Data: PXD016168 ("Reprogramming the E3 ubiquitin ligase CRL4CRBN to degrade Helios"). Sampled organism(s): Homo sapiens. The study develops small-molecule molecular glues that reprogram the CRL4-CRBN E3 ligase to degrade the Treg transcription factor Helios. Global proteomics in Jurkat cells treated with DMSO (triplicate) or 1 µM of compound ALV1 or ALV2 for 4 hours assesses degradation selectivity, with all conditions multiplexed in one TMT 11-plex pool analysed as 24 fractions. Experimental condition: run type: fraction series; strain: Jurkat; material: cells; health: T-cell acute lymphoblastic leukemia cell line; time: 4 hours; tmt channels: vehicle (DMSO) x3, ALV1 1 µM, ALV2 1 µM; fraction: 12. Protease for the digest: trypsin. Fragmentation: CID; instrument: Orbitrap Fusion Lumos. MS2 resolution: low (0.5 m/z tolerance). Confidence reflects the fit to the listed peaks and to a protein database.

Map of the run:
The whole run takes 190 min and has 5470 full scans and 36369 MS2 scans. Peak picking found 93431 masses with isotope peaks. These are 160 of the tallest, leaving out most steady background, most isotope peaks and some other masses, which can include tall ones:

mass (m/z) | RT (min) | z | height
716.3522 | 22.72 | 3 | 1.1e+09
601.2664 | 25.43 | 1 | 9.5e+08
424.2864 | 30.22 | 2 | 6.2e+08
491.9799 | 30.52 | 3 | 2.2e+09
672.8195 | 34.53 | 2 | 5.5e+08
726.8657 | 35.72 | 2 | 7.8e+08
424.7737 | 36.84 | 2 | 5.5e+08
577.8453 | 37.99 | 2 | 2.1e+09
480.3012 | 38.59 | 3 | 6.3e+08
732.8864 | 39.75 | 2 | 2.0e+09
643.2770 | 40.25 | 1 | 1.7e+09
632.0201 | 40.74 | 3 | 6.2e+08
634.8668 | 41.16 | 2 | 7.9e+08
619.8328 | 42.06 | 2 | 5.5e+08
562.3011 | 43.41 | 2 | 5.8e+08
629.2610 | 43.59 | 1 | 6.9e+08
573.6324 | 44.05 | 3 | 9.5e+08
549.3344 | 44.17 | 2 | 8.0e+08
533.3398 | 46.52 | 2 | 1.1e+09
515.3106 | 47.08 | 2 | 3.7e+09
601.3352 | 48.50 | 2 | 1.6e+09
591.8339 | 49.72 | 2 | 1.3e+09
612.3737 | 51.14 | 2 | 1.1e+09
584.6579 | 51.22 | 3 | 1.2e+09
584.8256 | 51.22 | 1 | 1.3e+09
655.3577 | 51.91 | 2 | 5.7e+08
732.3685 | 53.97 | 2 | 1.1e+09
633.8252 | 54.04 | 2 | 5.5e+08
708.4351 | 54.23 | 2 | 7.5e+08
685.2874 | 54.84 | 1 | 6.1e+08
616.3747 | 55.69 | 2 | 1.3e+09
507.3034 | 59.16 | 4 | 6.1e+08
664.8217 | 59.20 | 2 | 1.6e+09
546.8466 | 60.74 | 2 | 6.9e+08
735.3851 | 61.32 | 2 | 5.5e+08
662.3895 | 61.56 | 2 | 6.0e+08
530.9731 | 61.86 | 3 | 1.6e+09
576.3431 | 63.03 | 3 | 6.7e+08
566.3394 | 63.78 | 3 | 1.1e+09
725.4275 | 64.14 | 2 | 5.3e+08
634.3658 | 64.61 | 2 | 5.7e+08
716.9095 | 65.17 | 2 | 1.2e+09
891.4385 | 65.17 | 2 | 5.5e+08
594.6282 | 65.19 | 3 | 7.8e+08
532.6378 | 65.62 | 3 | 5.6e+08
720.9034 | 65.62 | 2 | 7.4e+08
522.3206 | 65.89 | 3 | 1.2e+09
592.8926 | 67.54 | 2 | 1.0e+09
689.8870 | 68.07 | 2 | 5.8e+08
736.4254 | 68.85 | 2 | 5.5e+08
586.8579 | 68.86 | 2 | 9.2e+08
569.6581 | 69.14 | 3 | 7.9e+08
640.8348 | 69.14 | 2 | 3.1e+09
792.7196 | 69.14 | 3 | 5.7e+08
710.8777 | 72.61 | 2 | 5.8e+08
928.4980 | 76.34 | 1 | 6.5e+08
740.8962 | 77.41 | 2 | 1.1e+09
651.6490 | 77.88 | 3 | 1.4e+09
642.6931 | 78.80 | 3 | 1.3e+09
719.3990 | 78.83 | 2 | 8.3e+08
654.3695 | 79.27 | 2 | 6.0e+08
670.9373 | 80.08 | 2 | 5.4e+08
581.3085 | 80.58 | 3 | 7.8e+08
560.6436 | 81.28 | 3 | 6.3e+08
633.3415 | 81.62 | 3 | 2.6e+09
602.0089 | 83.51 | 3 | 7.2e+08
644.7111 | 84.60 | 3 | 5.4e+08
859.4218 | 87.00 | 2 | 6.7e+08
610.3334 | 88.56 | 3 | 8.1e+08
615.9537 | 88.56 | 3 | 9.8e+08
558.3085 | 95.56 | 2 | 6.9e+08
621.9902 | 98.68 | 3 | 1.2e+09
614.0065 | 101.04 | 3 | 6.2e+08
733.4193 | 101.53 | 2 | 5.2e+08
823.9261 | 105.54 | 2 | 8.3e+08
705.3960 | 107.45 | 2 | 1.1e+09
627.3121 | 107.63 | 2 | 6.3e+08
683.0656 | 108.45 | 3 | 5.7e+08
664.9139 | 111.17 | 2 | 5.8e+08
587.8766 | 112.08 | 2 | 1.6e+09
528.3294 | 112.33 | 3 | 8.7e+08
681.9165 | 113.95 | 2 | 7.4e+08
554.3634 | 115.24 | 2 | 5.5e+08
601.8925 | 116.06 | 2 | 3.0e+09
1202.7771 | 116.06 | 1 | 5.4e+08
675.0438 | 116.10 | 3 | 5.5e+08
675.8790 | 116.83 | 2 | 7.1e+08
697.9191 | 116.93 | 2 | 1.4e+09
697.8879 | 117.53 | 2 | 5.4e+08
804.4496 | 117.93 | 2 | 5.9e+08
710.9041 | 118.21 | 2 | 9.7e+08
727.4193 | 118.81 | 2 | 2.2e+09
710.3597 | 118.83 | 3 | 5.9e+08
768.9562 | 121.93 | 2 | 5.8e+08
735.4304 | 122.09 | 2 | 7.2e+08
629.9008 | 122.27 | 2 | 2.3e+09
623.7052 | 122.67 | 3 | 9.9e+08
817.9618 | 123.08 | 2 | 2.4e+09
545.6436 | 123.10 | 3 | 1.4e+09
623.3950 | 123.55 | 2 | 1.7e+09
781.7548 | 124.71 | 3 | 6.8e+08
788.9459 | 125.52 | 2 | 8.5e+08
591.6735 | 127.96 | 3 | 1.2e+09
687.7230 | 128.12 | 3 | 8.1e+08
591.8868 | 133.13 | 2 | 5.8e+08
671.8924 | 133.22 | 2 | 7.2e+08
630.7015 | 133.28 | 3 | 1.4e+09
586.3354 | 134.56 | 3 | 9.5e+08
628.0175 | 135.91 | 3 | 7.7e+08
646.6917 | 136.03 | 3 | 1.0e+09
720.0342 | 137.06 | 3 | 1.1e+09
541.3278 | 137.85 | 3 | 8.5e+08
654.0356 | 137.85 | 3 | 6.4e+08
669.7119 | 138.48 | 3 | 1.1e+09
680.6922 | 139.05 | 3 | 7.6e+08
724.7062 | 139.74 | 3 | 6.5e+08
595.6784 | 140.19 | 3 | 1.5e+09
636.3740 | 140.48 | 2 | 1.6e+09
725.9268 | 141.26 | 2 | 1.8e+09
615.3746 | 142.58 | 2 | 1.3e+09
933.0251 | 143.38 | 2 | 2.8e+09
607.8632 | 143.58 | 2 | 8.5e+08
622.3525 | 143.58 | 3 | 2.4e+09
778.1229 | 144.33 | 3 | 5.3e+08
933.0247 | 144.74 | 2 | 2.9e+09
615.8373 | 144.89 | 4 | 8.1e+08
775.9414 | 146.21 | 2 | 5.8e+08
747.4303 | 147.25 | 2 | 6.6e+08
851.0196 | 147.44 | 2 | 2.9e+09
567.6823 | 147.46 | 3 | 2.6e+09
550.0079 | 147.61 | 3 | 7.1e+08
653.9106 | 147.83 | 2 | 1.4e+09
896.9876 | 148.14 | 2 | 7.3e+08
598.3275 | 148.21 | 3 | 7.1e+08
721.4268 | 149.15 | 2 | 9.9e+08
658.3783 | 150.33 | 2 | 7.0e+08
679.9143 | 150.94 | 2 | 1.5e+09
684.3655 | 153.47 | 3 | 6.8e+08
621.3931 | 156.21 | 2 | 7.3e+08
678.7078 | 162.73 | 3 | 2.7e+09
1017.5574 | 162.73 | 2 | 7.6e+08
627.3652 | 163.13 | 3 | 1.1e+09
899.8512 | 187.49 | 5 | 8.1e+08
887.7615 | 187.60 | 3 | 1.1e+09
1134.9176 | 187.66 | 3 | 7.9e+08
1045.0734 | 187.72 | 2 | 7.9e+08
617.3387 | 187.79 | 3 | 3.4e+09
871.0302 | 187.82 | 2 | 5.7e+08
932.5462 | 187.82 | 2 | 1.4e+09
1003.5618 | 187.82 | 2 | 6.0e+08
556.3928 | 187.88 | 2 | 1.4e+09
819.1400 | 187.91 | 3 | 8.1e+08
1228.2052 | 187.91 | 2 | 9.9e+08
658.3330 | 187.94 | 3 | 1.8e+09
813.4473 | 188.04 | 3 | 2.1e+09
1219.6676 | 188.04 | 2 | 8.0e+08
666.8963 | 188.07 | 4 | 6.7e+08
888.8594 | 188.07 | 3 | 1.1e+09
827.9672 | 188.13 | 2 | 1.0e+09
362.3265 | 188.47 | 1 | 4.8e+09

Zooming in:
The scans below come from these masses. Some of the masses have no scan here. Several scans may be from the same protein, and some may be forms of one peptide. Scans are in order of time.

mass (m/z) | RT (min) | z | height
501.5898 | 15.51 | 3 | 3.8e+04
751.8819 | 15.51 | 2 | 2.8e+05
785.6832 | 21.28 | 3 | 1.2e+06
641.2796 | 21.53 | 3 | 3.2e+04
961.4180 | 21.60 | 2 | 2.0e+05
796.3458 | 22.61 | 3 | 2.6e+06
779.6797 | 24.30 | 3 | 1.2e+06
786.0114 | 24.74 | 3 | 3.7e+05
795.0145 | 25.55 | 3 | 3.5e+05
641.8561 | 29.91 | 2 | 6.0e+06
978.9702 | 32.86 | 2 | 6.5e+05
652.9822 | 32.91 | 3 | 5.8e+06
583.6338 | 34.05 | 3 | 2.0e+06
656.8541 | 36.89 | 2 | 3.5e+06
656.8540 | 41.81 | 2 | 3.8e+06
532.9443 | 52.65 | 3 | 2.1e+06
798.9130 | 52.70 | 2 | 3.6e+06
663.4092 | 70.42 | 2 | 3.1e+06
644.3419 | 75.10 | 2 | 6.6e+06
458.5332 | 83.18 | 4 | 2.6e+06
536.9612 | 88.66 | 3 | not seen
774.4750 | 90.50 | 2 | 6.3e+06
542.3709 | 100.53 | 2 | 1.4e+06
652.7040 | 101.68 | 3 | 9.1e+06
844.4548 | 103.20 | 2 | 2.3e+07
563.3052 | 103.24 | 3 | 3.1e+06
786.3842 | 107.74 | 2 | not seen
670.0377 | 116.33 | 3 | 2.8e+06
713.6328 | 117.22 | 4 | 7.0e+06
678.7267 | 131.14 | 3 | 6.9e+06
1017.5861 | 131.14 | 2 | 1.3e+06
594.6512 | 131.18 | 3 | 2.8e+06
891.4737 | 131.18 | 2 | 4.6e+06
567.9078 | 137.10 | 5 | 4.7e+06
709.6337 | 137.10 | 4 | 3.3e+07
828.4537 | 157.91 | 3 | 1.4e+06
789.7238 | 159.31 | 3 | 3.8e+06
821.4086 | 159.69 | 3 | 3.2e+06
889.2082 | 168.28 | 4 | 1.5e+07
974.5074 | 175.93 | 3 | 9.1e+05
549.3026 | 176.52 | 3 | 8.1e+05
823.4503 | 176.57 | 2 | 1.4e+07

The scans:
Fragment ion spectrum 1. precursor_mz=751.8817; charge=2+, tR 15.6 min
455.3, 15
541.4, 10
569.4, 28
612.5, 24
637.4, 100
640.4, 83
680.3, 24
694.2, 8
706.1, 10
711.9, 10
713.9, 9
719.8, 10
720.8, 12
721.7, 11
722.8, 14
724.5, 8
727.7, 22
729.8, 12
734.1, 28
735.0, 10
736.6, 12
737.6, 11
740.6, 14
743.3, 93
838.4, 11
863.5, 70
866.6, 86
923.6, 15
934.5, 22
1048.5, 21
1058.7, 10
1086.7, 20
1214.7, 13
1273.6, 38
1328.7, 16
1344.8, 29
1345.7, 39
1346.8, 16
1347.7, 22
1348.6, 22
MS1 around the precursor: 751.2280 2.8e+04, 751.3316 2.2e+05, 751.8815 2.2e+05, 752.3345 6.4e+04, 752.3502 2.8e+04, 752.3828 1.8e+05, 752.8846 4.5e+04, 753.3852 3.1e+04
Candidate sequences:
1. [+229.1629]-PQNAPEGYQNR (prob. 0.99)
Peaks accounted for:
455.3,b2
541.4,a3
569.4,b3
612.5,a4
637.4,y5
640.4,b4
743.3,parent-H2O++
863.5,y7
866.6,b6
923.6,b7
934.5,y8
1048.5,y9
1086.7,b8
1214.7,b9
1328.7,b10

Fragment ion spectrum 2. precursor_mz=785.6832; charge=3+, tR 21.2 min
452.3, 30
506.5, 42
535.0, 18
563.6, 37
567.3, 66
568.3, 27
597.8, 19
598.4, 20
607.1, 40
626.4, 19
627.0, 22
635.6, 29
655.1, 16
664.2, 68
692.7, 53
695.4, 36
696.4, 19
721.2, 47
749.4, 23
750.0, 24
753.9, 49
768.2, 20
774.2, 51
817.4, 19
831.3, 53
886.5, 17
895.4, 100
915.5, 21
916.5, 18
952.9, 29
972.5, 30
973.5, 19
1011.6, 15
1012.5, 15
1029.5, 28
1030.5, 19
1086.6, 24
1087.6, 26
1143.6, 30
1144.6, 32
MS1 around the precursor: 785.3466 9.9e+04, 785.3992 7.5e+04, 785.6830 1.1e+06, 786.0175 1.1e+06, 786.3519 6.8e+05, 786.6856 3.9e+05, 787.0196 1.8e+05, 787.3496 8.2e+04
Candidate sequences:
1. [+229.1629]-HQGGWTDGGSGGGGGYQDGGYR (prob. 0.99)
Peaks accounted for:
452.3,y4
506.5,b7++
535.0,b8++ or y11-H2O++
563.6,b9++
567.3,y5
568.3,y5 iso1
607.1,b10++
626.4,b11-H2O++
635.6,b11++ or y14-H2O++
664.2,b12++
692.7,b13++
695.4,y6
696.4,y6 iso1
721.2,b14++
749.4,b15++
831.3,b16++
895.4,b17++
915.5,y8
952.9,b18++
972.5,y9
973.5,y9 iso1
1011.6,b7
1012.5,y10-NH3
1029.5,y10
1030.5,y10 iso1
1086.6,y11
1143.6,y12

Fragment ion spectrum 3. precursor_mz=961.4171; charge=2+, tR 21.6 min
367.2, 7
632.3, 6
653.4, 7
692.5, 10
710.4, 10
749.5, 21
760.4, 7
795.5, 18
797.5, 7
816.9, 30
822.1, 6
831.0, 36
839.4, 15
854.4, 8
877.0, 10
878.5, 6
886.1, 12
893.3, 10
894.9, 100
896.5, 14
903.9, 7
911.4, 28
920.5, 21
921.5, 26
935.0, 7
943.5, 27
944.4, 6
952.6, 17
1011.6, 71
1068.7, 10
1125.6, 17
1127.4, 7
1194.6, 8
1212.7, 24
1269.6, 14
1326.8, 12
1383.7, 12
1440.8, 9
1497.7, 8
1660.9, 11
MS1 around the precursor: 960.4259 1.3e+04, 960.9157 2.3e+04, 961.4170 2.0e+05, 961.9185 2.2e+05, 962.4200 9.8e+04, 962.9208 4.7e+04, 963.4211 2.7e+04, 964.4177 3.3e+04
Compared with scan 2, the neutral mass is about 433.21 Da lighter. Shared peaks include that scan's b7, b15++, b16++ and b17++. Moved by the same mass: scan 2's y11 to 653.4 (y7 here), y12 to 710.4 (y8 here).
Candidate sequences:
1. [+229.1629]-HQGGWTDGGSGGGGGYQD (prob. 0.99)
Peaks accounted for:
367.2,b1
653.4,y7
692.5,b13++ or y8-H2O
710.4,y8
749.5,b15++
795.5,b5
797.5,y9
822.1,b16-H2O++
831.0,b16++
854.4,y10
878.5,b6-H2O
886.1,b17-H2O++
894.9,b17++
896.5,b6
911.4,y11
952.6,parent-H2O++
1011.6,b7
1068.7,b8
1125.6,b9
1127.4,y13
1194.6,b10-H2O
1212.7,b10
1269.6,b11
1326.8,b12
1383.7,b13
1440.8,b14
1497.7,b15
1660.9,b16

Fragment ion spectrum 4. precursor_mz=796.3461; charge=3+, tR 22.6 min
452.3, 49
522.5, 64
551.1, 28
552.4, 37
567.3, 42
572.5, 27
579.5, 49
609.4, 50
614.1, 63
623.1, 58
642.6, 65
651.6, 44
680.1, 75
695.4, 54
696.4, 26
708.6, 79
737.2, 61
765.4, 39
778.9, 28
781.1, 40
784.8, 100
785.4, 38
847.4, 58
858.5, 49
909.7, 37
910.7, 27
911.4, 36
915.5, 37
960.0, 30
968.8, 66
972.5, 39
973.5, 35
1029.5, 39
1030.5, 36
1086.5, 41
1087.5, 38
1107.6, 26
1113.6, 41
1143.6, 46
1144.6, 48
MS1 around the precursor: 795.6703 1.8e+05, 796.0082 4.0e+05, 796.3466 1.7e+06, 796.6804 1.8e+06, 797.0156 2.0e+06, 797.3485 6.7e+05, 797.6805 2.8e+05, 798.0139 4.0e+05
Against scan 2, the neutral mass is about 31.99 Da heavier. Recurring here: scan 2's y4, y5, y6, y8, y9, y10, y11 and y12. Moved by the same mass, divided by the ion's charge: scan 2's b7++ to 522.5, b9++ to 579.5, b12++ to 680.1, b13++ to 708.6, b14++ to 737.2.
Candidate sequences:
1. [+229.1629]-HQGGW[+31.9898]TDGGSGGGGGYQDGGYR (prob. 0.80)
Peaks accounted for:
452.3,y4
522.5,b7++
551.1,b8++
552.4,b3
567.3,y5
572.5,y12++
579.5,b9++
609.4,b4
651.6,b11++
680.1,b12++
695.4,y6
696.4,y6 iso1
708.6,b13++
737.2,b14++
765.4,b15++
781.1,y17++
858.5,y7
915.5,y8
972.5,y9
1029.5,y10
1086.5,y11
1143.6,y12

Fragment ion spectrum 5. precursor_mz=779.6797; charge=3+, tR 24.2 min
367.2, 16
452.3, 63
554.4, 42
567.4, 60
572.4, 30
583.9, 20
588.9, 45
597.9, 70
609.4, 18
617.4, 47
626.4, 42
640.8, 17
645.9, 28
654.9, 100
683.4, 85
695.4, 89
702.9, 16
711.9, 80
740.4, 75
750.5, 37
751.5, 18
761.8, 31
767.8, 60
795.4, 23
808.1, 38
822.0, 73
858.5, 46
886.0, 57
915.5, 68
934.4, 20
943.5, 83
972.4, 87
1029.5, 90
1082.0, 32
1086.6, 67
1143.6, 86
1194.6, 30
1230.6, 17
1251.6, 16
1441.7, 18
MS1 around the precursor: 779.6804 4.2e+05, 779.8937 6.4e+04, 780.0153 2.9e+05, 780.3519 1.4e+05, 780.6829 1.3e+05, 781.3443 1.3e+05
Compared with scan 2, this peptide measures about 18.01 Da lighter. Recurring here: scan 2's y4, y5, y6, y8, y9, y10, y11 and y12. Moved by the same mass, divided by the ion's charge: that scan's b9++ to 554.4, b10++ to 597.9, b12++ to 654.9, b13++ to 683.4, b14++ to 711.9.
Candidate sequences:
1. [+229.1629]-HQGGWTD[-18.0106]GGSGGGGGYQDGGYR (prob. 0.60)
2. [+229.1629]-HQGGWT[-18.0106]DGGSGGGGGYQDGGYR (prob. 0.25)
Peaks accounted for under the best match:
367.2,b1
452.3,y4
554.4,b9++
567.4,y5
572.4,y12++
597.9,b10++
609.4,b4
617.4,b11-H2O++
626.4,b11++
645.9,b12-H2O++
654.9,b12++
683.4,b13++
695.4,y6
702.9,b14-H2O++
711.9,b14++
740.4,b15++
795.4,b5
822.0,b16++
858.5,y7
886.0,b17++
915.5,y8
934.4,b18-H2O++
943.5,b18++
972.4,y9
1029.5,y10
1082.0,b21++
1086.6,y11
1143.6,y12
1194.6,b10
1230.6,y13
1251.6,b11
1441.7,y16

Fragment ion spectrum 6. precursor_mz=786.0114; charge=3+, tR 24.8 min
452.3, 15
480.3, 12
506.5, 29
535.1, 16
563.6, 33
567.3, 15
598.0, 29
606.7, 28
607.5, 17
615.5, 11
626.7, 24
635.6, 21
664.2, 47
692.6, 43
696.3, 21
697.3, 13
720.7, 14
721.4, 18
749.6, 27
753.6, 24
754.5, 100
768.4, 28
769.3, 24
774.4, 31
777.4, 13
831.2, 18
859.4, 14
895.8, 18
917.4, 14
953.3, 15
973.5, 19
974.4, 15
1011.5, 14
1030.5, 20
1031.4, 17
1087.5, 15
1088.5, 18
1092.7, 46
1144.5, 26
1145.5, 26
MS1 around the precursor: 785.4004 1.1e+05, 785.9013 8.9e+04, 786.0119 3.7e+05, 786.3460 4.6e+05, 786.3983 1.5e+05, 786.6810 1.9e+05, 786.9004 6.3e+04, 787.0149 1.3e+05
Against scan 2, this peptide measures about 0.98 Da heavier. Recurring here: that scan's b12++, b13++, b15++, b16++, b17++, b18++, y4 and y5.
Candidate sequences:
1. [+229.1629]-HQGGWTDGGSGGGGGYQ[+0.9840]DGGYR (prob. 0.98)
Peaks accounted for:
452.3,y4
506.5,b7++
535.1,b8++
563.6,b9++
567.3,y5
635.6,b11++
664.2,b12++
692.6,b13++
696.3,y6
749.6,b15++
777.4,b5-H2O
831.2,b16++
859.4,y7
895.8,b17++
953.3,b18++
973.5,y9
974.4,y9 iso1
1011.5,b7
1030.5,y10
1087.5,y11
1144.5,y12

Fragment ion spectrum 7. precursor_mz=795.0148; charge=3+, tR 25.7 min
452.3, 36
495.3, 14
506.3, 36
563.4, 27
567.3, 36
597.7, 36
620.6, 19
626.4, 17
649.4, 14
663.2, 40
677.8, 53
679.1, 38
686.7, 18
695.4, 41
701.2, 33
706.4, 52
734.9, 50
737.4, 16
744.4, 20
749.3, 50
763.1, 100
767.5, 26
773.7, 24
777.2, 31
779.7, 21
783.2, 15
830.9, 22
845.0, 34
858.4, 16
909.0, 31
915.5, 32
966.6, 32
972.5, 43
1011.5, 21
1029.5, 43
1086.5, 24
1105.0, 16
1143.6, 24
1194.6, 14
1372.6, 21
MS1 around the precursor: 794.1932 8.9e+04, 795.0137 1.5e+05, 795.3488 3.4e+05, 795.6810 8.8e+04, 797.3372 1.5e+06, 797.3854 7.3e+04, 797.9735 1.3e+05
Against scan 2, this peptide measures about 27.99 Da heavier. Recurring here: scan 2's y4, y5, y6, y8, y9, y10, y11 and y12. Shifted by that mass, divided by the ion's charge: scan 2's b12++ to 677.8, b13++ to 706.4, b14++ to 734.9, b16++ to 845.0, b17++ to 909.0.
Candidate sequences:
1. [+229.1629]-HQGGWTDGGS[+27.9949]GGGGGYQDGGYR (prob. 0.90)
Peaks accounted for:
452.3,y4
495.3,b2
506.3,b7++
563.4,b9++ or y12-H2O++
567.3,y5
649.4,b11++ or y14-H2O++
677.8,b12++
686.7,y15++
695.4,y6
706.4,b13++
734.9,b14++
744.4,y16++
767.5,a5
845.0,b16++
858.4,y7
909.0,b17++
915.5,y8
966.6,b18++
972.5,y9
1011.5,b7
1029.5,y10
1086.5,y11
1105.0,b21++
1143.6,y12
1372.6,y15

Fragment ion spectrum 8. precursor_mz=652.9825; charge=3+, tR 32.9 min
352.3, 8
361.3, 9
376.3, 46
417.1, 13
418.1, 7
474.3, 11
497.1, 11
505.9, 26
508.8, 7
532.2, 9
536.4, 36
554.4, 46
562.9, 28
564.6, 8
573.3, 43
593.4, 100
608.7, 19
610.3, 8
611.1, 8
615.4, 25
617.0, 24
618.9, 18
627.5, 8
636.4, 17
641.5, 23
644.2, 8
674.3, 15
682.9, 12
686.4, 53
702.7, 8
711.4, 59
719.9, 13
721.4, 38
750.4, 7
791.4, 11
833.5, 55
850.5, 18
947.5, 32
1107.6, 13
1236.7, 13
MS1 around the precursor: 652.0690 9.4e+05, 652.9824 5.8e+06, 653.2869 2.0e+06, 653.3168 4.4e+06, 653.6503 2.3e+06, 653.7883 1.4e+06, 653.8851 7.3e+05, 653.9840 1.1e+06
Candidate sequences:
1. [+229.1629]-EQGAAFNC[+57.0215]EQGC[+57.0215]K[+229.1629] (prob. 0.99)
Peaks accounted for:
361.3,y4++
376.3,y1
474.3,b7++
505.9,y6++
536.4,y2
554.4,b8++
562.9,y7++
593.4,y3
615.4,b4
618.9,b9++
627.5,y8-H2O++
636.4,y8++
682.9,b10++
686.4,b5
702.7,b11-H2O++
711.4,b11++
721.4,y4
833.5,b6
850.5,y5
947.5,b7
1107.6,b8
1236.7,b9

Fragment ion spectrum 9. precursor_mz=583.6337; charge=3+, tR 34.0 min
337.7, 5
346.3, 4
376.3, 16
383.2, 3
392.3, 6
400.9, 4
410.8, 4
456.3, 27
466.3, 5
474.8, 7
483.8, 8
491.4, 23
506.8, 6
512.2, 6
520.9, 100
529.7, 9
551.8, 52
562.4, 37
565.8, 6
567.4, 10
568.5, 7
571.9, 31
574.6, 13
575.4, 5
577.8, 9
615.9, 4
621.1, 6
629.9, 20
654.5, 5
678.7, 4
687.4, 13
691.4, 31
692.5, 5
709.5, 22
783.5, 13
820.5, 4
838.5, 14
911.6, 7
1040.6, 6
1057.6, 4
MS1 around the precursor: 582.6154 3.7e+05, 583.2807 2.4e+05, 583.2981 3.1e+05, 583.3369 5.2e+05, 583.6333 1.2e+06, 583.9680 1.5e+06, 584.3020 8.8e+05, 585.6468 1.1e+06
Candidate sequences:
1. [+229.1629]-HVTSEQEW[+31.9898]DK[+229.1629] (prob. 0.90)
Peaks accounted for:
376.3,y1
392.3,b5++
456.3,b6++
466.3,b2
474.8,y5-H2O++
483.8,y5++
491.4,y2
520.9,b7++
567.4,b3
577.8,parent-H2O+++
629.9,b8++
654.5,b4
687.4,b9++
691.4,y3-H2O or y9++
709.5,y3
783.5,b5
820.5,y4-H2O
838.5,y4
911.6,b6
1040.6,b7

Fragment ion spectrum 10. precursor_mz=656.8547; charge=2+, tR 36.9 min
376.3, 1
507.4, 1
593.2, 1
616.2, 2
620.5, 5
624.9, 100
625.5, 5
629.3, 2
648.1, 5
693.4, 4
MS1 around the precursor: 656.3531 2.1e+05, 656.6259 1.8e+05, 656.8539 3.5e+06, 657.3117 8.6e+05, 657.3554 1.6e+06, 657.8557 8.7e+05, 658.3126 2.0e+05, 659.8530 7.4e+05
Candidate sequences:
1. [+229.1629]-NSM[+15.9949]DIMK[+229.1629] (prob. 0.90)
Peaks accounted for:
376.3,y1
507.4,y2
620.5,y3
648.1,parent-H2O++
693.4,b4

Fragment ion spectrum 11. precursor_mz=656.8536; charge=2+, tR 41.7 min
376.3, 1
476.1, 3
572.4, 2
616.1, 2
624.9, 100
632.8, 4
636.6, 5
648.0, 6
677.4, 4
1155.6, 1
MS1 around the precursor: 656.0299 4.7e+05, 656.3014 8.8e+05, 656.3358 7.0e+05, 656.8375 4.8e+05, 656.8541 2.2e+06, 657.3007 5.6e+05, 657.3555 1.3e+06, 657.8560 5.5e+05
Candidate sequences:
1. [+229.1629]-NSMDIM[+15.9949]K[+229.1629] (prob. 0.90)
Peaks accounted for:
376.3,y1
636.6,y3
648.0,parent-H2O++
677.4,b4

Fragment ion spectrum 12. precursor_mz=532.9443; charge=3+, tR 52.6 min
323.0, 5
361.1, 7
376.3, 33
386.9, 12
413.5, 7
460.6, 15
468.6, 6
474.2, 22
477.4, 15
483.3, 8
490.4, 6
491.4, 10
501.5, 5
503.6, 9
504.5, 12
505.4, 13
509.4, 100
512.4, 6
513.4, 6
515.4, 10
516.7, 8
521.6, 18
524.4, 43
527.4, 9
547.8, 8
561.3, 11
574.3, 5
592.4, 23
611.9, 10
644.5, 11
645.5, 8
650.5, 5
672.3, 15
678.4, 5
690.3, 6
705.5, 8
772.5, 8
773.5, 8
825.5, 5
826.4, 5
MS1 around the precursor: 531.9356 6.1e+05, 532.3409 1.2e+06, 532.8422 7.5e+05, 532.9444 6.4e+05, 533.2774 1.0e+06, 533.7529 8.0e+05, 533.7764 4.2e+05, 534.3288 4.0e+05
Candidate sequences:
1. [+229.1629]-VDSIQFSNTSNR (prob. 0.90)
Peaks accounted for:
376.3,y3
413.5,y7++
460.6,b6++
477.4,y4 or y8++
513.4,b3-H2O
527.4,parent-H2O+++
561.3,b8++
574.3,y5-NH3
644.5,b4
678.4,y6
772.5,b5
825.5,y7

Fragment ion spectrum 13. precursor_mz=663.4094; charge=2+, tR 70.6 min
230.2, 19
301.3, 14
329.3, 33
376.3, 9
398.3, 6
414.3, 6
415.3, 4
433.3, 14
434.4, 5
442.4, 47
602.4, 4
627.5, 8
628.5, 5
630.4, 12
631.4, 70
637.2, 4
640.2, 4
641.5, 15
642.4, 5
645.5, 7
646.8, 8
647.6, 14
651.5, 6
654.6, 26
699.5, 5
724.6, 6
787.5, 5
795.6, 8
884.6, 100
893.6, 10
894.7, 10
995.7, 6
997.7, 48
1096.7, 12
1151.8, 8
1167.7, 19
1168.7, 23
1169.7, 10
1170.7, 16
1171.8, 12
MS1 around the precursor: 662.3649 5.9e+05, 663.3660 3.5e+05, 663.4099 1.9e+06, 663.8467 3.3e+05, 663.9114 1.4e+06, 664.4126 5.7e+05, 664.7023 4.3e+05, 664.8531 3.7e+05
Candidate sequences:
1. [+229.1629]-VLPGQAVTGVR (prob. 0.99)
Peaks accounted for:
301.3,a1
329.3,b1
442.4,b2
602.4,y6
654.6,parent-H2O++
724.6,b5
787.5,y8
795.6,b6
884.6,y9
894.7,b7
995.7,b8
997.7,y10
1151.8,b10

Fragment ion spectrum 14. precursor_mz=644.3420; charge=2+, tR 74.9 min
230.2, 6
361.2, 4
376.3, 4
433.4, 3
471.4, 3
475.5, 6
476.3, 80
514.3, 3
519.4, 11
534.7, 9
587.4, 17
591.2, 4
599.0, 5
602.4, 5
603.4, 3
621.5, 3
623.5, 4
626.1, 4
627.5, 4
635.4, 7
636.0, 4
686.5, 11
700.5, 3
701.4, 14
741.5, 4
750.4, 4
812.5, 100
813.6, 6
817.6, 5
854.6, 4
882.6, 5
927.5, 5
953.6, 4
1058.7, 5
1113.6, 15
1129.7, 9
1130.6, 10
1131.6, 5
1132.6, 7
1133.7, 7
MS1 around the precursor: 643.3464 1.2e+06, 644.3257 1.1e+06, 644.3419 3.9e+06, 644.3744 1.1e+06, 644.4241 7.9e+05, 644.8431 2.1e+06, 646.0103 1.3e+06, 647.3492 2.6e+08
Candidate sequences:
1. [+229.1629]-MDPLPVAC[+57.0215]R (prob. 0.99)
Peaks accounted for:
361.2,b1
476.3,b2
602.4,y5
603.4,y5 iso1
635.4,parent-H2O++
686.5,b4
812.5,y7
813.6,y7 iso1
854.6,a6
882.6,b6
927.5,y8
953.6,b7
1113.6,b8

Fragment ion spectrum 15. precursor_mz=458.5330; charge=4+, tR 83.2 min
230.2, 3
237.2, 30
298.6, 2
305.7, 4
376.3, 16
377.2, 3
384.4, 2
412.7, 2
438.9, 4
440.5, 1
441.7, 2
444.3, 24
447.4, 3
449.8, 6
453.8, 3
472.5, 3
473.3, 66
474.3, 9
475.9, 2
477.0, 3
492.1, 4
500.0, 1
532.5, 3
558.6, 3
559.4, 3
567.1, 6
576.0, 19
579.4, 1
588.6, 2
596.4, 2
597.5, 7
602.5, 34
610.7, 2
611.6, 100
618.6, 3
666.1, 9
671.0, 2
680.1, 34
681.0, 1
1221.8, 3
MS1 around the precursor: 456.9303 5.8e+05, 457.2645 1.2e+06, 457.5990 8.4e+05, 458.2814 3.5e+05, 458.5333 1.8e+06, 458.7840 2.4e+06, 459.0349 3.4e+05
Candidate sequences:
1. [+229.1629]-RPLPWALSAHPK[+229.1629] (prob. 0.99)
Peaks accounted for:
237.2,y2++
305.7,y3++
376.3,y1
377.2,y1 iso1
412.7,y9+++
441.7,y6++
444.3,y10-H2O+++
473.3,y2
474.3,y2 iso1
475.9,b6++
532.5,b7++
567.1,b8-H2O++
576.0,b8++
596.4,b3
602.5,b9-H2O++
611.6,b9++
618.6,y9++
666.1,y10-H2O++
671.0,b10-H2O++
680.1,b10++
1221.8,b9

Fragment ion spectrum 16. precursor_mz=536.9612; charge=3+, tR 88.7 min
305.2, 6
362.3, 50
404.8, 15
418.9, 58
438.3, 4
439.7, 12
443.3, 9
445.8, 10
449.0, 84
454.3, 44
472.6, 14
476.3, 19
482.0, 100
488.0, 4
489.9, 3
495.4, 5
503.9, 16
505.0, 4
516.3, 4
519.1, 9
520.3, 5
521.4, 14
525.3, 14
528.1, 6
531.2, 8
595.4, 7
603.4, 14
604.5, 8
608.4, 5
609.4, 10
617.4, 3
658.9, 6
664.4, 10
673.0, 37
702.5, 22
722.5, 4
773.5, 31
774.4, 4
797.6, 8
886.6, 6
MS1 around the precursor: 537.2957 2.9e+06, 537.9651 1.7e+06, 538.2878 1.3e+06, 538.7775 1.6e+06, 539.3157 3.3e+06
Candidate sequences:
1. [+229.1629]-LEHNLAVSNHVF (prob. 0.99)
Peaks accounted for:
305.2,b3++
362.3,b4++
418.9,b5++
449.0,b10+++
454.3,b6++ or b2-H2O
482.0,b11+++
503.9,b7++
516.3,y4
595.4,b9-H2O++
603.4,y5
609.4,b3
673.0,b10++
702.5,y6
722.5,b11++
773.5,y7
774.4,y7 iso1
886.6,y8

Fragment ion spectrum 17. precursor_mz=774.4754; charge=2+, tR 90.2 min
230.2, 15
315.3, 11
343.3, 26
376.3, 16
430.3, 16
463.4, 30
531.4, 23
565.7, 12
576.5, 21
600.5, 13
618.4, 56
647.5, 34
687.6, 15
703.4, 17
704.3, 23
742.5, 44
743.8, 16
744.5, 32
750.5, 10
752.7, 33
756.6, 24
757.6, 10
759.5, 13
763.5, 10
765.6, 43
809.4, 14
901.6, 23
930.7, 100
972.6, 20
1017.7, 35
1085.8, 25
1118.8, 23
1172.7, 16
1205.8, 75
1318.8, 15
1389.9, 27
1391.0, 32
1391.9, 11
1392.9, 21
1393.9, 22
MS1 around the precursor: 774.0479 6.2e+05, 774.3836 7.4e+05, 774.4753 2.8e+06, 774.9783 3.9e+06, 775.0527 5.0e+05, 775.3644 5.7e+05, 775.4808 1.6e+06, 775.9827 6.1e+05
Candidate sequences:
1. [+229.1629]-ISTSPSVALSK[+229.1629] (prob. 0.99)
Peaks accounted for:
315.3,a1
343.3,b1
376.3,y1
430.3,b2
463.4,y2
531.4,b3
576.5,y3
600.5,b4-H2O
618.4,b4
647.5,y4
765.6,parent-H2O++
901.6,b7
930.7,y7
972.6,b8
1017.7,y8
1085.8,b9
1118.8,y9
1172.7,b10
1205.8,y10

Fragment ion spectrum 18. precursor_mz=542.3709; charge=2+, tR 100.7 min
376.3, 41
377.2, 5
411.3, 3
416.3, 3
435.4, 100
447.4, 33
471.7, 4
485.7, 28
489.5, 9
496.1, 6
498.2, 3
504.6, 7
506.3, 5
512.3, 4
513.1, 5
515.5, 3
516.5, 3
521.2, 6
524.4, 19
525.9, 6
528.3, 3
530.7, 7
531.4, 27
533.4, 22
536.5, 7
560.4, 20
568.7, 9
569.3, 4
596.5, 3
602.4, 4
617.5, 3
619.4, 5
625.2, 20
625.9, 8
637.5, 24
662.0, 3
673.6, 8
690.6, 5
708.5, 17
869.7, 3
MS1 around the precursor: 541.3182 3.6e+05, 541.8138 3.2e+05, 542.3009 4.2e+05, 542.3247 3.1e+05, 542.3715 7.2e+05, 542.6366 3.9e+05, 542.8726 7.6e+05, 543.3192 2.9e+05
Candidate sequences:
1. LTPVLLAK[+229.1629] (prob. 0.99)
Peaks accounted for:
376.3,y1
377.2,y1 iso1
411.3,b4
435.4,y6++
447.4,y2
485.7,y7++
506.3,b5-H2O
524.4,b5
533.4,parent-H2O++
560.4,y3
619.4,b6-H2O
637.5,b6
673.6,y4
690.6,b7-H2O
708.5,b7
869.7,y6

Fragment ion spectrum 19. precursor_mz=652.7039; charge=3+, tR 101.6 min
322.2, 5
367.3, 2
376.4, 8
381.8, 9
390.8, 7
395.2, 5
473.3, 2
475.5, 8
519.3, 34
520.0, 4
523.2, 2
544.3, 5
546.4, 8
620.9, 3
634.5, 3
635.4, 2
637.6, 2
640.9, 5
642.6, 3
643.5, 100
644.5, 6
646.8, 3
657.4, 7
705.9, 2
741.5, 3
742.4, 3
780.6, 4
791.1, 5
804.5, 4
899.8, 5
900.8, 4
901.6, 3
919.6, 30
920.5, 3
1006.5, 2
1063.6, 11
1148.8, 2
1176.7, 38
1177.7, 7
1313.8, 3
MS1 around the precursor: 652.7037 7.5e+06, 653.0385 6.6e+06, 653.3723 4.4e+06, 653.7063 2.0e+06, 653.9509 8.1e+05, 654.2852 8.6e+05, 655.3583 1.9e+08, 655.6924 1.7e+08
Candidate sequences:
1. [+229.1629]-NEALFDSGLHPAVK[+229.1629] (prob. 0.99)
Peaks accounted for:
322.2,y4++
376.4,y1
381.8,y5-H2O++
390.8,y5++
473.3,b2
475.5,y2
519.3,y8++
544.3,b3
546.4,y3
643.5,y4
644.5,y4 iso1
646.8,parent-H2O+++
705.9,b11++
741.5,b12++
742.4,y12++
780.6,y5
791.1,b13++
804.5,b5
901.6,b6-H2O
919.6,b6
920.5,b6 iso1
1006.5,b7
1063.6,b8
1176.7,b9
1177.7,b9 iso1
1313.8,b10

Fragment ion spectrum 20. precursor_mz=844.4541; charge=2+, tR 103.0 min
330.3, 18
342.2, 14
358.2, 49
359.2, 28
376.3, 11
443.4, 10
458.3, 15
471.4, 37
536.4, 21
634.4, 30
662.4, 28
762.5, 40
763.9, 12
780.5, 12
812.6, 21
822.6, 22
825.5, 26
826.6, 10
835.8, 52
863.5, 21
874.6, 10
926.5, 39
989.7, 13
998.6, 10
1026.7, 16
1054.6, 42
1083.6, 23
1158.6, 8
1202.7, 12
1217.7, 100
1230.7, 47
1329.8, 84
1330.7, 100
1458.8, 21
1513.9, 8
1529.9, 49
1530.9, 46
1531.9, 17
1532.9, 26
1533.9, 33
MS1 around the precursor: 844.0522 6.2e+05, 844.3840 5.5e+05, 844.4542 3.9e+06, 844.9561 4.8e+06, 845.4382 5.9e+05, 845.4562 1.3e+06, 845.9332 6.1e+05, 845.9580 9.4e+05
Candidate sequences:
1. [+229.1629]-QIYQTYGFVPSR (prob. 0.99)
Peaks accounted for:
330.3,a1
342.2,y3-NH3
358.2,b1
443.4,a2
458.3,y4
471.4,b2
634.4,b3
662.4,y6
762.5,b4
825.5,y7
826.6,y7 iso1
835.8,parent-H2O++
863.5,b5
926.5,y8
998.6,a6
1026.7,b6
1054.6,y9
1083.6,b7
1202.7,a8
1217.7,y10
1230.7,b8
1329.8,b9
1330.7,y11
1513.9,b11

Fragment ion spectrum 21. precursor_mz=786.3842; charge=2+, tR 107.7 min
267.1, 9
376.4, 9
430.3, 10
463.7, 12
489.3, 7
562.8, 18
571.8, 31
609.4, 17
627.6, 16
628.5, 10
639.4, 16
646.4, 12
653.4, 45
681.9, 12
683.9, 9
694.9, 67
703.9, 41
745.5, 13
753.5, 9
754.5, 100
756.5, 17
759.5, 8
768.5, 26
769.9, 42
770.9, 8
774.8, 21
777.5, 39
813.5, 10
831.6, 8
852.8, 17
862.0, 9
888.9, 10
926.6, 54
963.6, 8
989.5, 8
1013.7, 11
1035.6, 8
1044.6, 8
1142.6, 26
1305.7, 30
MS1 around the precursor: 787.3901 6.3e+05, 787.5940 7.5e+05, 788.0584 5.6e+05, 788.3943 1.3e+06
Candidate sequences:
1. [+229.1629]-LEHFGISEYTM[+15.9949] (prob. 0.99)
Peaks accounted for:
267.1,y2
430.3,y3
571.8,b8++
609.4,b3
646.4,y5
653.4,b9++
703.9,b10++
756.5,b4
759.5,y6
777.5,parent-H2O++
813.5,b5
926.6,b6
963.6,y8
1013.7,b7
1142.6,b8
1305.7,b9

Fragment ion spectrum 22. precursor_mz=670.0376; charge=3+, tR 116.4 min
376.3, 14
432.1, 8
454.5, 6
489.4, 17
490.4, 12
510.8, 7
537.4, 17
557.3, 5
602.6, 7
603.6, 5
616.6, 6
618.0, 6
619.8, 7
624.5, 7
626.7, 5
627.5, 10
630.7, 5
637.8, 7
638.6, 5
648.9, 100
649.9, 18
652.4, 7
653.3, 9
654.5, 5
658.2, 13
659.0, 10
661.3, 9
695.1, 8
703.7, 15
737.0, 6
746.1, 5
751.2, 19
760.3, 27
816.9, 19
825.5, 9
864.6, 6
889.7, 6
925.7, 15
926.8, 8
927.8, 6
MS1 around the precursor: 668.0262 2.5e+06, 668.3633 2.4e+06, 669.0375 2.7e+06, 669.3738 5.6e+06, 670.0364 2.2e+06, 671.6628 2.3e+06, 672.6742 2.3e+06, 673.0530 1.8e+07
Candidate sequences: unassigned

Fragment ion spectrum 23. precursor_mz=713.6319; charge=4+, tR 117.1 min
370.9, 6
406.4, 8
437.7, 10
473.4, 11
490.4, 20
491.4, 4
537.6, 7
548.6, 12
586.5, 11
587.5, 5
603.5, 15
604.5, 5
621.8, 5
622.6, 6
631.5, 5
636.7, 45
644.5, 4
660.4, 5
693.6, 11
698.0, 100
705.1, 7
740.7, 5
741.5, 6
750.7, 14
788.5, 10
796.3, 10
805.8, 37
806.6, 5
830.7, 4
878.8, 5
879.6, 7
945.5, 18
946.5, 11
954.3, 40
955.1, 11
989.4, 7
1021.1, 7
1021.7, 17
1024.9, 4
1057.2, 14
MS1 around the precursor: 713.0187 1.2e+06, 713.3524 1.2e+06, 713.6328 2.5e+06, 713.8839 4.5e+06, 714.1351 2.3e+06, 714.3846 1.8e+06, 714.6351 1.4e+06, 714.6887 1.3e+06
Candidate sequences:
1. [+229.1629]-K[+229.1629]PTM[+15.9949]YPPWDSTFDAHINK[+229.1629] (prob. 0.99)
Peaks accounted for:
370.9,y4++
406.4,y5++
473.4,y2-NH3
490.4,y2
491.4,y2 iso1
548.6,b5++
586.5,y13+++ or y3-NH3
603.5,y3
604.5,y3 iso1
631.5,y9++
750.7,b15+++
796.3,b9++
878.8,y13++
954.3,b12-H2O++
1021.1,b13++
1024.9,y15-H2O++

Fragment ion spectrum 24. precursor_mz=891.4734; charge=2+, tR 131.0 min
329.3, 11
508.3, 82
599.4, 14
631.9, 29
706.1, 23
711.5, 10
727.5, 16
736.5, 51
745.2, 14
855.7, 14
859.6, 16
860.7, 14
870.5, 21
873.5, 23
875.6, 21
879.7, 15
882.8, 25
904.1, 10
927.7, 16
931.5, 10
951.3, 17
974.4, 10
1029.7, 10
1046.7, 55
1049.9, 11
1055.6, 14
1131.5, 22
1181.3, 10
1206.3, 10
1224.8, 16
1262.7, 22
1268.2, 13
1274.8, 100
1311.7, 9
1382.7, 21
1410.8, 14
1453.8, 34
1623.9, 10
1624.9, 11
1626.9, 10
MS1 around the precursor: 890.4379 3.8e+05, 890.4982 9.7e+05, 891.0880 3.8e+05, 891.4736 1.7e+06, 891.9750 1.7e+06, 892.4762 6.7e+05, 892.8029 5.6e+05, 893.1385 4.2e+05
Candidate sequences:
1. [+229.1629]-VAAQQGFDLDLGYR (prob. 0.99)
Peaks accounted for:
329.3,b1
508.3,y4
599.4,b4
727.5,b5
736.5,y6
882.8,parent-H2O++
931.5,b7
1046.7,b8
1055.6,y9
1274.8,b10
1311.7,y11
1382.7,y12
1453.8,y13

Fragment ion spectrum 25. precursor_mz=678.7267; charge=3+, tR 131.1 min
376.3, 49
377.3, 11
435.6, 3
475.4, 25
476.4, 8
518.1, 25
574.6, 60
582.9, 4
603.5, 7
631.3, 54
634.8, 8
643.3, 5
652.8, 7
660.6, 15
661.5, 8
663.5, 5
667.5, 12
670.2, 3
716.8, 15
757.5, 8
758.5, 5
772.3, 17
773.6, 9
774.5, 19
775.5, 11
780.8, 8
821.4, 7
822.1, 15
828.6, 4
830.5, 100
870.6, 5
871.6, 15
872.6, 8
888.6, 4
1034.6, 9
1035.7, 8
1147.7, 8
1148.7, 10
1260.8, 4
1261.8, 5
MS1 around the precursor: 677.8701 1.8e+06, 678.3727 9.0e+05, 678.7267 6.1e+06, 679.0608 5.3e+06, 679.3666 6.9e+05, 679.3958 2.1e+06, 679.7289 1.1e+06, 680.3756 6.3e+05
Candidate sequences:
1. [+229.1629]-EIENGVYLINGQVK[+229.1629] (prob. 0.99)
Peaks accounted for:
376.3,y1
377.3,y1 iso1
475.4,y2
476.4,y2 iso1
518.1,b7++
574.6,b8++
603.5,y3
631.3,b9++
660.6,y4 or y10++
716.8,b11++
757.5,y5-NH3
758.5,y5-NH3 iso1
774.5,y5
775.5,y5 iso1
870.6,y6-NH3
871.6,b6
872.6,b6 iso1
1034.6,b7
1147.7,b8
1260.8,b9

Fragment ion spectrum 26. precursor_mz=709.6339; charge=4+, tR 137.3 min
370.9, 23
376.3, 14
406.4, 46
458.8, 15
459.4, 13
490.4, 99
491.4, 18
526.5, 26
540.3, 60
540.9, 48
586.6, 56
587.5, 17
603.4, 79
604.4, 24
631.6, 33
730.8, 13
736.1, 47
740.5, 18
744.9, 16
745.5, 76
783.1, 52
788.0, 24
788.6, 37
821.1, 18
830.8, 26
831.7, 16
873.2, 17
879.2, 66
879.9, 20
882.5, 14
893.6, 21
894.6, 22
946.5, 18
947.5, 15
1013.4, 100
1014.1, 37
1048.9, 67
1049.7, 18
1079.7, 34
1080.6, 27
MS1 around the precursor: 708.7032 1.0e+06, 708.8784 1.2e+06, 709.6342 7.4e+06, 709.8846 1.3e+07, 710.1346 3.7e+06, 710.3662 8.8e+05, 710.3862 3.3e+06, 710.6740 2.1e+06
Compared with scan 23, the neutral mass is about 15.99 Da lighter. Shared peaks include that scan's y2, y3, y4++, y5++, y9++ and y13++. Shifted by that mass, divided by the ion's charge: scan 23's b5++ to 540.3, b9++ to 788.0, b13++ to 1013.4.
Candidate sequences:
1. [+229.1629]-K[+229.1629]PTMYPPWDSTFDAHINK[+229.1629] (prob. 0.99)
Peaks accounted for:
370.9,y4++
376.3,y1
406.4,y5++
458.8,b4++
490.4,y2
491.4,y2 iso1
540.3,b5++
586.6,y13+++
603.4,y3
604.4,y3 iso1
631.6,y9++
730.8,b8++
740.5,y4
783.1,b16+++
788.0,b9++
821.1,b17+++
830.8,y12++
873.2,b11-H2O++
879.2,y13++
946.5,b12-H2O++
1013.4,b13++
1048.9,b14++
1079.7,b5
1080.6,b5 iso1

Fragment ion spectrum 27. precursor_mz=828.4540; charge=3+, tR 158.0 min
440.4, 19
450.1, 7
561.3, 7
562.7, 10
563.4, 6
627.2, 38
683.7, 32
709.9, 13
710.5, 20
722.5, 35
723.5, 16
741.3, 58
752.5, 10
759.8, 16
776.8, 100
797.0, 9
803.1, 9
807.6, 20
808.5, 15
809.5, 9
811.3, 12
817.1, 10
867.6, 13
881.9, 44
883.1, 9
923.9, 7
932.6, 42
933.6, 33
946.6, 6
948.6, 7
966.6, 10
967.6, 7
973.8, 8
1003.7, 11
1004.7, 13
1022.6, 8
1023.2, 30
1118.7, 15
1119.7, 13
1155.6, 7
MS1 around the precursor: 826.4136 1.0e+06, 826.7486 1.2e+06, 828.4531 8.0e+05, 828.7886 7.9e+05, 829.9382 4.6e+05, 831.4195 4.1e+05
Candidate sequences:
1. [+229.1629]-ESDLHSLLQLDAPIPNAPPAR (prob. 0.99)
Peaks accounted for:
440.4,y4
450.1,b6++
561.3,b3
627.2,b9++
683.7,b10++
722.5,y7
723.5,y7 iso1
741.3,b11++
776.8,b12++
881.9,b14++
932.6,y9
1003.7,y10
1022.6,b17++
1118.7,y11
1155.6,b20++

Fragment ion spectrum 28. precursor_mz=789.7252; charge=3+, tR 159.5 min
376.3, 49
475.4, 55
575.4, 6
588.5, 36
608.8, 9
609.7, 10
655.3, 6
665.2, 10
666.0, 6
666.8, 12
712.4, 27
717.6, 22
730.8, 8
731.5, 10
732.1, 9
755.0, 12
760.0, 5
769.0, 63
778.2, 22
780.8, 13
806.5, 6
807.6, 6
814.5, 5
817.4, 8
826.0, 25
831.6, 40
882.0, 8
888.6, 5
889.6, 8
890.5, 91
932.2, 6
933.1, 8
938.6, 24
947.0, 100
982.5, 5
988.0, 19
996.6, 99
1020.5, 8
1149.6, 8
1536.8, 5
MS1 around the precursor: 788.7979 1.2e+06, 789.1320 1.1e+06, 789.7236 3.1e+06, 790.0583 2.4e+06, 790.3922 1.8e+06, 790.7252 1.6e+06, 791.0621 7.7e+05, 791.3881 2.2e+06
Candidate sequences: no reliable match

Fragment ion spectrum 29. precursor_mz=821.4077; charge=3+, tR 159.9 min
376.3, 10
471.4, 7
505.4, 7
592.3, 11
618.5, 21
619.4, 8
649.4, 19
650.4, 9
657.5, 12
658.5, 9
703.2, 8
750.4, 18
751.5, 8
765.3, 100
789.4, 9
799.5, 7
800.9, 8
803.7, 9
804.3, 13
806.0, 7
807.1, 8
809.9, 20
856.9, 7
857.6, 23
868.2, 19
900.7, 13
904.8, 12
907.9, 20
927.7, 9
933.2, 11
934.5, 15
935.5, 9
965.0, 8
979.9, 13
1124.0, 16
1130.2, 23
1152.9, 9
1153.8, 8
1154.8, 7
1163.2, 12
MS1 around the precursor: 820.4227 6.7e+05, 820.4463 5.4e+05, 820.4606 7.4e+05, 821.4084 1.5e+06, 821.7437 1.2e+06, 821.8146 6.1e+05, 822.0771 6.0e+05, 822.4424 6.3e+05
Candidate sequences:
1. [+229.1629]-AVAWC[+57.0215]PWQSNVLATGGGTSDR (prob. 0.90)
Peaks accounted for:
471.4,b3
592.3,y6
649.4,y7
650.4,y7 iso1
657.5,b4
750.4,y8
751.5,y8 iso1
765.3,b11++
799.5,b5-H2O
856.9,b13++
907.9,b14++
934.5,y10
935.5,y10 iso1

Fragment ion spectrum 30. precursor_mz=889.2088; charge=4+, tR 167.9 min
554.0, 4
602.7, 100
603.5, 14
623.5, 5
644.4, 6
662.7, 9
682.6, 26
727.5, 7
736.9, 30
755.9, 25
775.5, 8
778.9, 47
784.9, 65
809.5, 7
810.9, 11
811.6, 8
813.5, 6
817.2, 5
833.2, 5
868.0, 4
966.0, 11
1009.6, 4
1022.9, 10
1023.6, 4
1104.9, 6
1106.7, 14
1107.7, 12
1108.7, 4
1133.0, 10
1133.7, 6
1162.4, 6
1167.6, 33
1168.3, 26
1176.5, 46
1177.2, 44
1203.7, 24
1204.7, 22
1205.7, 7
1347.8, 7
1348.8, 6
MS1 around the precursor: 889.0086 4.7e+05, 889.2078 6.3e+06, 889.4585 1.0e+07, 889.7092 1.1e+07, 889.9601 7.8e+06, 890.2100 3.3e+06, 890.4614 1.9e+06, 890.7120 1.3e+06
Candidate sequences:
1. [+229.1629]-GSALAALHC[+57.0215]GRPPESPVNYGSPPSIADTLFSR (prob. 0.90)
Peaks accounted for:
554.0,y10++
602.7,y11++
623.5,y5
662.7,b11++
755.9,y14++
809.5,y7
813.5,b7
966.0,b17++
1009.6,y9
1022.9,b18++
1106.7,y10
1107.7,y10 iso1
1133.0,b20++
1176.5,b21++
1203.7,y11
1204.7,y11 iso1
1347.8,y13
1348.8,y13 iso1

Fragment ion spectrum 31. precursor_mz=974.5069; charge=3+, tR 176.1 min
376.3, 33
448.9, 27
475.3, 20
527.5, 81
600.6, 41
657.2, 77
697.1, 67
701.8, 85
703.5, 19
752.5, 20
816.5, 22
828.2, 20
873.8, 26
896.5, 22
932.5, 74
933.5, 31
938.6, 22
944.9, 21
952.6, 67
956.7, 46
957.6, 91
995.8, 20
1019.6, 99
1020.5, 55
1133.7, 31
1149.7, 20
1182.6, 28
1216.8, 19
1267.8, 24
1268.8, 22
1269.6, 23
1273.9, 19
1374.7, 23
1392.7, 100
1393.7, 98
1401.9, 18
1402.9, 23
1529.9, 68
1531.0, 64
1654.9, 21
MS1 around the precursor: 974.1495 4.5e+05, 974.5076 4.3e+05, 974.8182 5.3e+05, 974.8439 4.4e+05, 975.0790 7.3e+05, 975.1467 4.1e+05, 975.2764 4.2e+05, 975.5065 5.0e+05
Candidate sequences:
1. [+229.1629]-ALLPQQSYSLAQPLYSPVC[+57.0215]TNGER (prob. 0.90)
Peaks accounted for:
475.3,y4
527.5,b3
697.1,y12++
752.5,b5
896.5,y16++
932.5,y8
933.5,y8 iso1
995.8,b16++
1019.6,y9
1020.5,y9 iso1
1149.7,y20++
1182.6,y10
1392.7,y12
1393.7,y12 iso1
1401.9,b11
1529.9,b12
1531.0,b12 iso1

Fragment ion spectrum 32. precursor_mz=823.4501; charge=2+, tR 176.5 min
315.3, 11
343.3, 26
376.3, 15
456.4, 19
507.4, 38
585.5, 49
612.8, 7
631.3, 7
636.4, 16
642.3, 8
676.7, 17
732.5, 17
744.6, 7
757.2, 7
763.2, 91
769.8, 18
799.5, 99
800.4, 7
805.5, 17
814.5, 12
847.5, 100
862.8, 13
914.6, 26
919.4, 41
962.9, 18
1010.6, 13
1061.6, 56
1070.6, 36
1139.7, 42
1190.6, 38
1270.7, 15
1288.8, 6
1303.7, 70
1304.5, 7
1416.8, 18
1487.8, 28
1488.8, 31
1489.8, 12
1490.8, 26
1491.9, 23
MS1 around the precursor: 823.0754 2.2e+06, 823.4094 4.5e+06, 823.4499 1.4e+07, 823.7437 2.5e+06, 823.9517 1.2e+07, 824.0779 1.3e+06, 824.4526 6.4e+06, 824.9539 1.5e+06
Candidate sequences:
1. [+229.1629]-ILEFDYEMK[+229.1629] (prob. 0.99)
Peaks accounted for:
315.3,a1
343.3,b1
376.3,y1
456.4,b2
507.4,y2
585.5,b3
636.4,y3
732.5,b4
799.5,y4
800.4,y4 iso1
814.5,parent-H2O++
847.5,b5
914.6,y5
1010.6,b6
1061.6,y6
1139.7,b7
1190.6,y7
1270.7,b8
1303.7,y8
1304.5,y8 iso1

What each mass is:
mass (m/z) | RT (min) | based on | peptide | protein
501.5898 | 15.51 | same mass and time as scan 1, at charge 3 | [+229.1629]-PQNAPEGYQNR | CDC20
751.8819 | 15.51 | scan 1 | [+229.1629]-PQNAPEGYQNR | CDC20
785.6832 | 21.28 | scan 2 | [+229.1629]-HQGGWTDGGSGGGGGYQDGGYR | FAM98A
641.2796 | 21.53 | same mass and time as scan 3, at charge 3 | [+229.1629]-HQGGWTDGGSGGGGGYQD | FAM98A
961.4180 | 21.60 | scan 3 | [+229.1629]-HQGGWTDGGSGGGGGYQD | FAM98A
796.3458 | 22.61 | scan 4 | [+229.1629]-HQGGW[+31.9898]TDGGSGGGGGYQDGGYR (uncertain) | FAM98A, if the peptide is right
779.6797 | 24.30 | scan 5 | [+229.1629]-HQGGWTD[-18.0106]GGSGGGGGYQDGGYR (site uncertain) | FAM98A
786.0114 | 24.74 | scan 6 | [+229.1629]-HQGGWTDGGSGGGGGYQ[+0.9840]DGGYR | FAM98A
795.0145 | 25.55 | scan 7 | [+229.1629]-HQGGWTDGGS[+27.9949]GGGGGYQDGGYR | FAM98A
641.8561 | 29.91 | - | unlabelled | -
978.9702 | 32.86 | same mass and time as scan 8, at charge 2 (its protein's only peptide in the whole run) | [+229.1629]-EQGAAFNC[+57.0215]EQGC[+57.0215]K[+229.1629] | FANCG (rests on one peptide)
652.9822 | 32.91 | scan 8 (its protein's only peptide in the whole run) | [+229.1629]-EQGAAFNC[+57.0215]EQGC[+57.0215]K[+229.1629] | FANCG (rests on one peptide)
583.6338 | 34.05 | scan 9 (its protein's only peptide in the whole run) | [+229.1629]-HVTSEQEW[+31.9898]DK[+229.1629] | FDFT1 (rests on one peptide)
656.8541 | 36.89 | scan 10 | [+229.1629]-NSM[+15.9949]DIMK[+229.1629] | SKA3
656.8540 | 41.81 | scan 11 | [+229.1629]-NSMDIM[+15.9949]K[+229.1629] | SKA3
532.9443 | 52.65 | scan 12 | [+229.1629]-VDSIQFSNTSNR | PHIP
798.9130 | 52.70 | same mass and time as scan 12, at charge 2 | [+229.1629]-VDSIQFSNTSNR | PHIP
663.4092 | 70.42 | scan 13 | [+229.1629]-VLPGQAVTGVR | NEIL3
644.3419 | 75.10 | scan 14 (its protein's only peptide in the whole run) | [+229.1629]-MDPLPVAC[+57.0215]R | SSH2 (rests on one peptide)
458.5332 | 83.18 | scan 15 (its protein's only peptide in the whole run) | [+229.1629]-RPLPWALSAHPK[+229.1629] | MTHFR (rests on one peptide)
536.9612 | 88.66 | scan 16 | [+229.1629]-LEHNLAVSNHVF | ZMIZ1
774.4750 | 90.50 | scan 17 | [+229.1629]-ISTSPSVALSK[+229.1629] | BCOR
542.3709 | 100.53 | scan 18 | LTPVLLAK[+229.1629] | DCTN2
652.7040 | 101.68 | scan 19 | [+229.1629]-NEALFDSGLHPAVK[+229.1629] | NEIL3
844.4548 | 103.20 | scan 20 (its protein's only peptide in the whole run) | [+229.1629]-QIYQTYGFVPSR | HSPA13 (rests on one peptide)
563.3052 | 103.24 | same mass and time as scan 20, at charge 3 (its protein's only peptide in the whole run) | [+229.1629]-QIYQTYGFVPSR | HSPA13 (rests on one peptide)
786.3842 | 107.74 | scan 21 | [+229.1629]-LEHFGISEYTM[+15.9949] | SKA3
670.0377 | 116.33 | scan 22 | unlabelled | -
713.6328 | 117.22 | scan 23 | [+229.1629]-K[+229.1629]PTM[+15.9949]YPPWDSTFDAHINK[+229.1629] | PRKCQ
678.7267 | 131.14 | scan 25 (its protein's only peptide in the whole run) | [+229.1629]-EIENGVYLINGQVK[+229.1629] | ODR4 (rests on one peptide)
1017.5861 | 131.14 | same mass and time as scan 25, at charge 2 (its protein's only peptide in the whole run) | [+229.1629]-EIENGVYLINGQVK[+229.1629] | ODR4 (rests on one peptide)
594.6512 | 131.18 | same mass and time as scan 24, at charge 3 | [+229.1629]-VAAQQGFDLDLGYR | ZMIZ1
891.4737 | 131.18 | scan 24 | [+229.1629]-VAAQQGFDLDLGYR | ZMIZ1
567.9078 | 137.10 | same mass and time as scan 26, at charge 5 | [+229.1629]-K[+229.1629]PTMYPPWDSTFDAHINK[+229.1629] | PRKCQ
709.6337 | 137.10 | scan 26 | [+229.1629]-K[+229.1629]PTMYPPWDSTFDAHINK[+229.1629] | PRKCQ
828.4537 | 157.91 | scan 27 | [+229.1629]-ESDLHSLLQLDAPIPNAPPAR | CDC20
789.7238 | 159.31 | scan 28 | unlabelled | -
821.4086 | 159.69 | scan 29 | [+229.1629]-AVAWC[+57.0215]PWQSNVLATGGGTSDR | CDC20
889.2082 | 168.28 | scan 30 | [+229.1629]-GSALAALHC[+57.0215]GRPPESPVNYGSPPSIADTLFSR | PHIP
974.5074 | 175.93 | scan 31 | [+229.1629]-ALLPQQSYSLAQPLYSPVC[+57.0215]TNGER | BCOR
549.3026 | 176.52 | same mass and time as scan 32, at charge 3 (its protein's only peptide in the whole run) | [+229.1629]-ILEFDYEMK[+229.1629] | DSCC1 (rests on one peptide)
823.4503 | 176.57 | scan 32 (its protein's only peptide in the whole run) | [+229.1629]-ILEFDYEMK[+229.1629] | DSCC1 (rests on one peptide)

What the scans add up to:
- Scans 1, 27 and 29: 3 peptides of Cell division cycle protein 20 homolog (CDC20, Q12834). These scans cover residues 7-27, 137-147 and 360-380 of its 499 residues.
- Scans 2, 3, 5, 6 and 7: 2 peptides of Protein FAM98A (FAM98A, Q8NCA5). These scans cover residues 379-400 of its 518 residues. Scan 4 may belong here too.
- Scans 10, 11 and 21: 2 peptides of Spindle and kinetochore-associated protein 3 (SKA3, Q8IX90). These scans cover residues 86-92 and 220-230 of its 412 residues.
- Scans 12 and 30: 2 peptides of PH-interacting protein (PHIP, Q8WWQ0). These scans cover residues 122-153 and 368-379 of its 1821 residues.
- Scans 13 and 19: 2 peptides of Endonuclease 8-like 3 (NEIL3, Q8TAT5). These scans cover residues 18-28 and 196-209 of its 605 residues.
- Scans 16 and 24: 2 peptides of Zinc finger MIZ domain-containing protein 1 (ZMIZ1, Q9ULJ6). These scans cover residues 63-76 and 579-590 of its 1067 residues.
- Scans 17 and 31: 2 peptides of BCL-6 corepressor (BCOR, Q6W2J9). These scans cover residues 220-243 and 364-374 of its 1755 residues.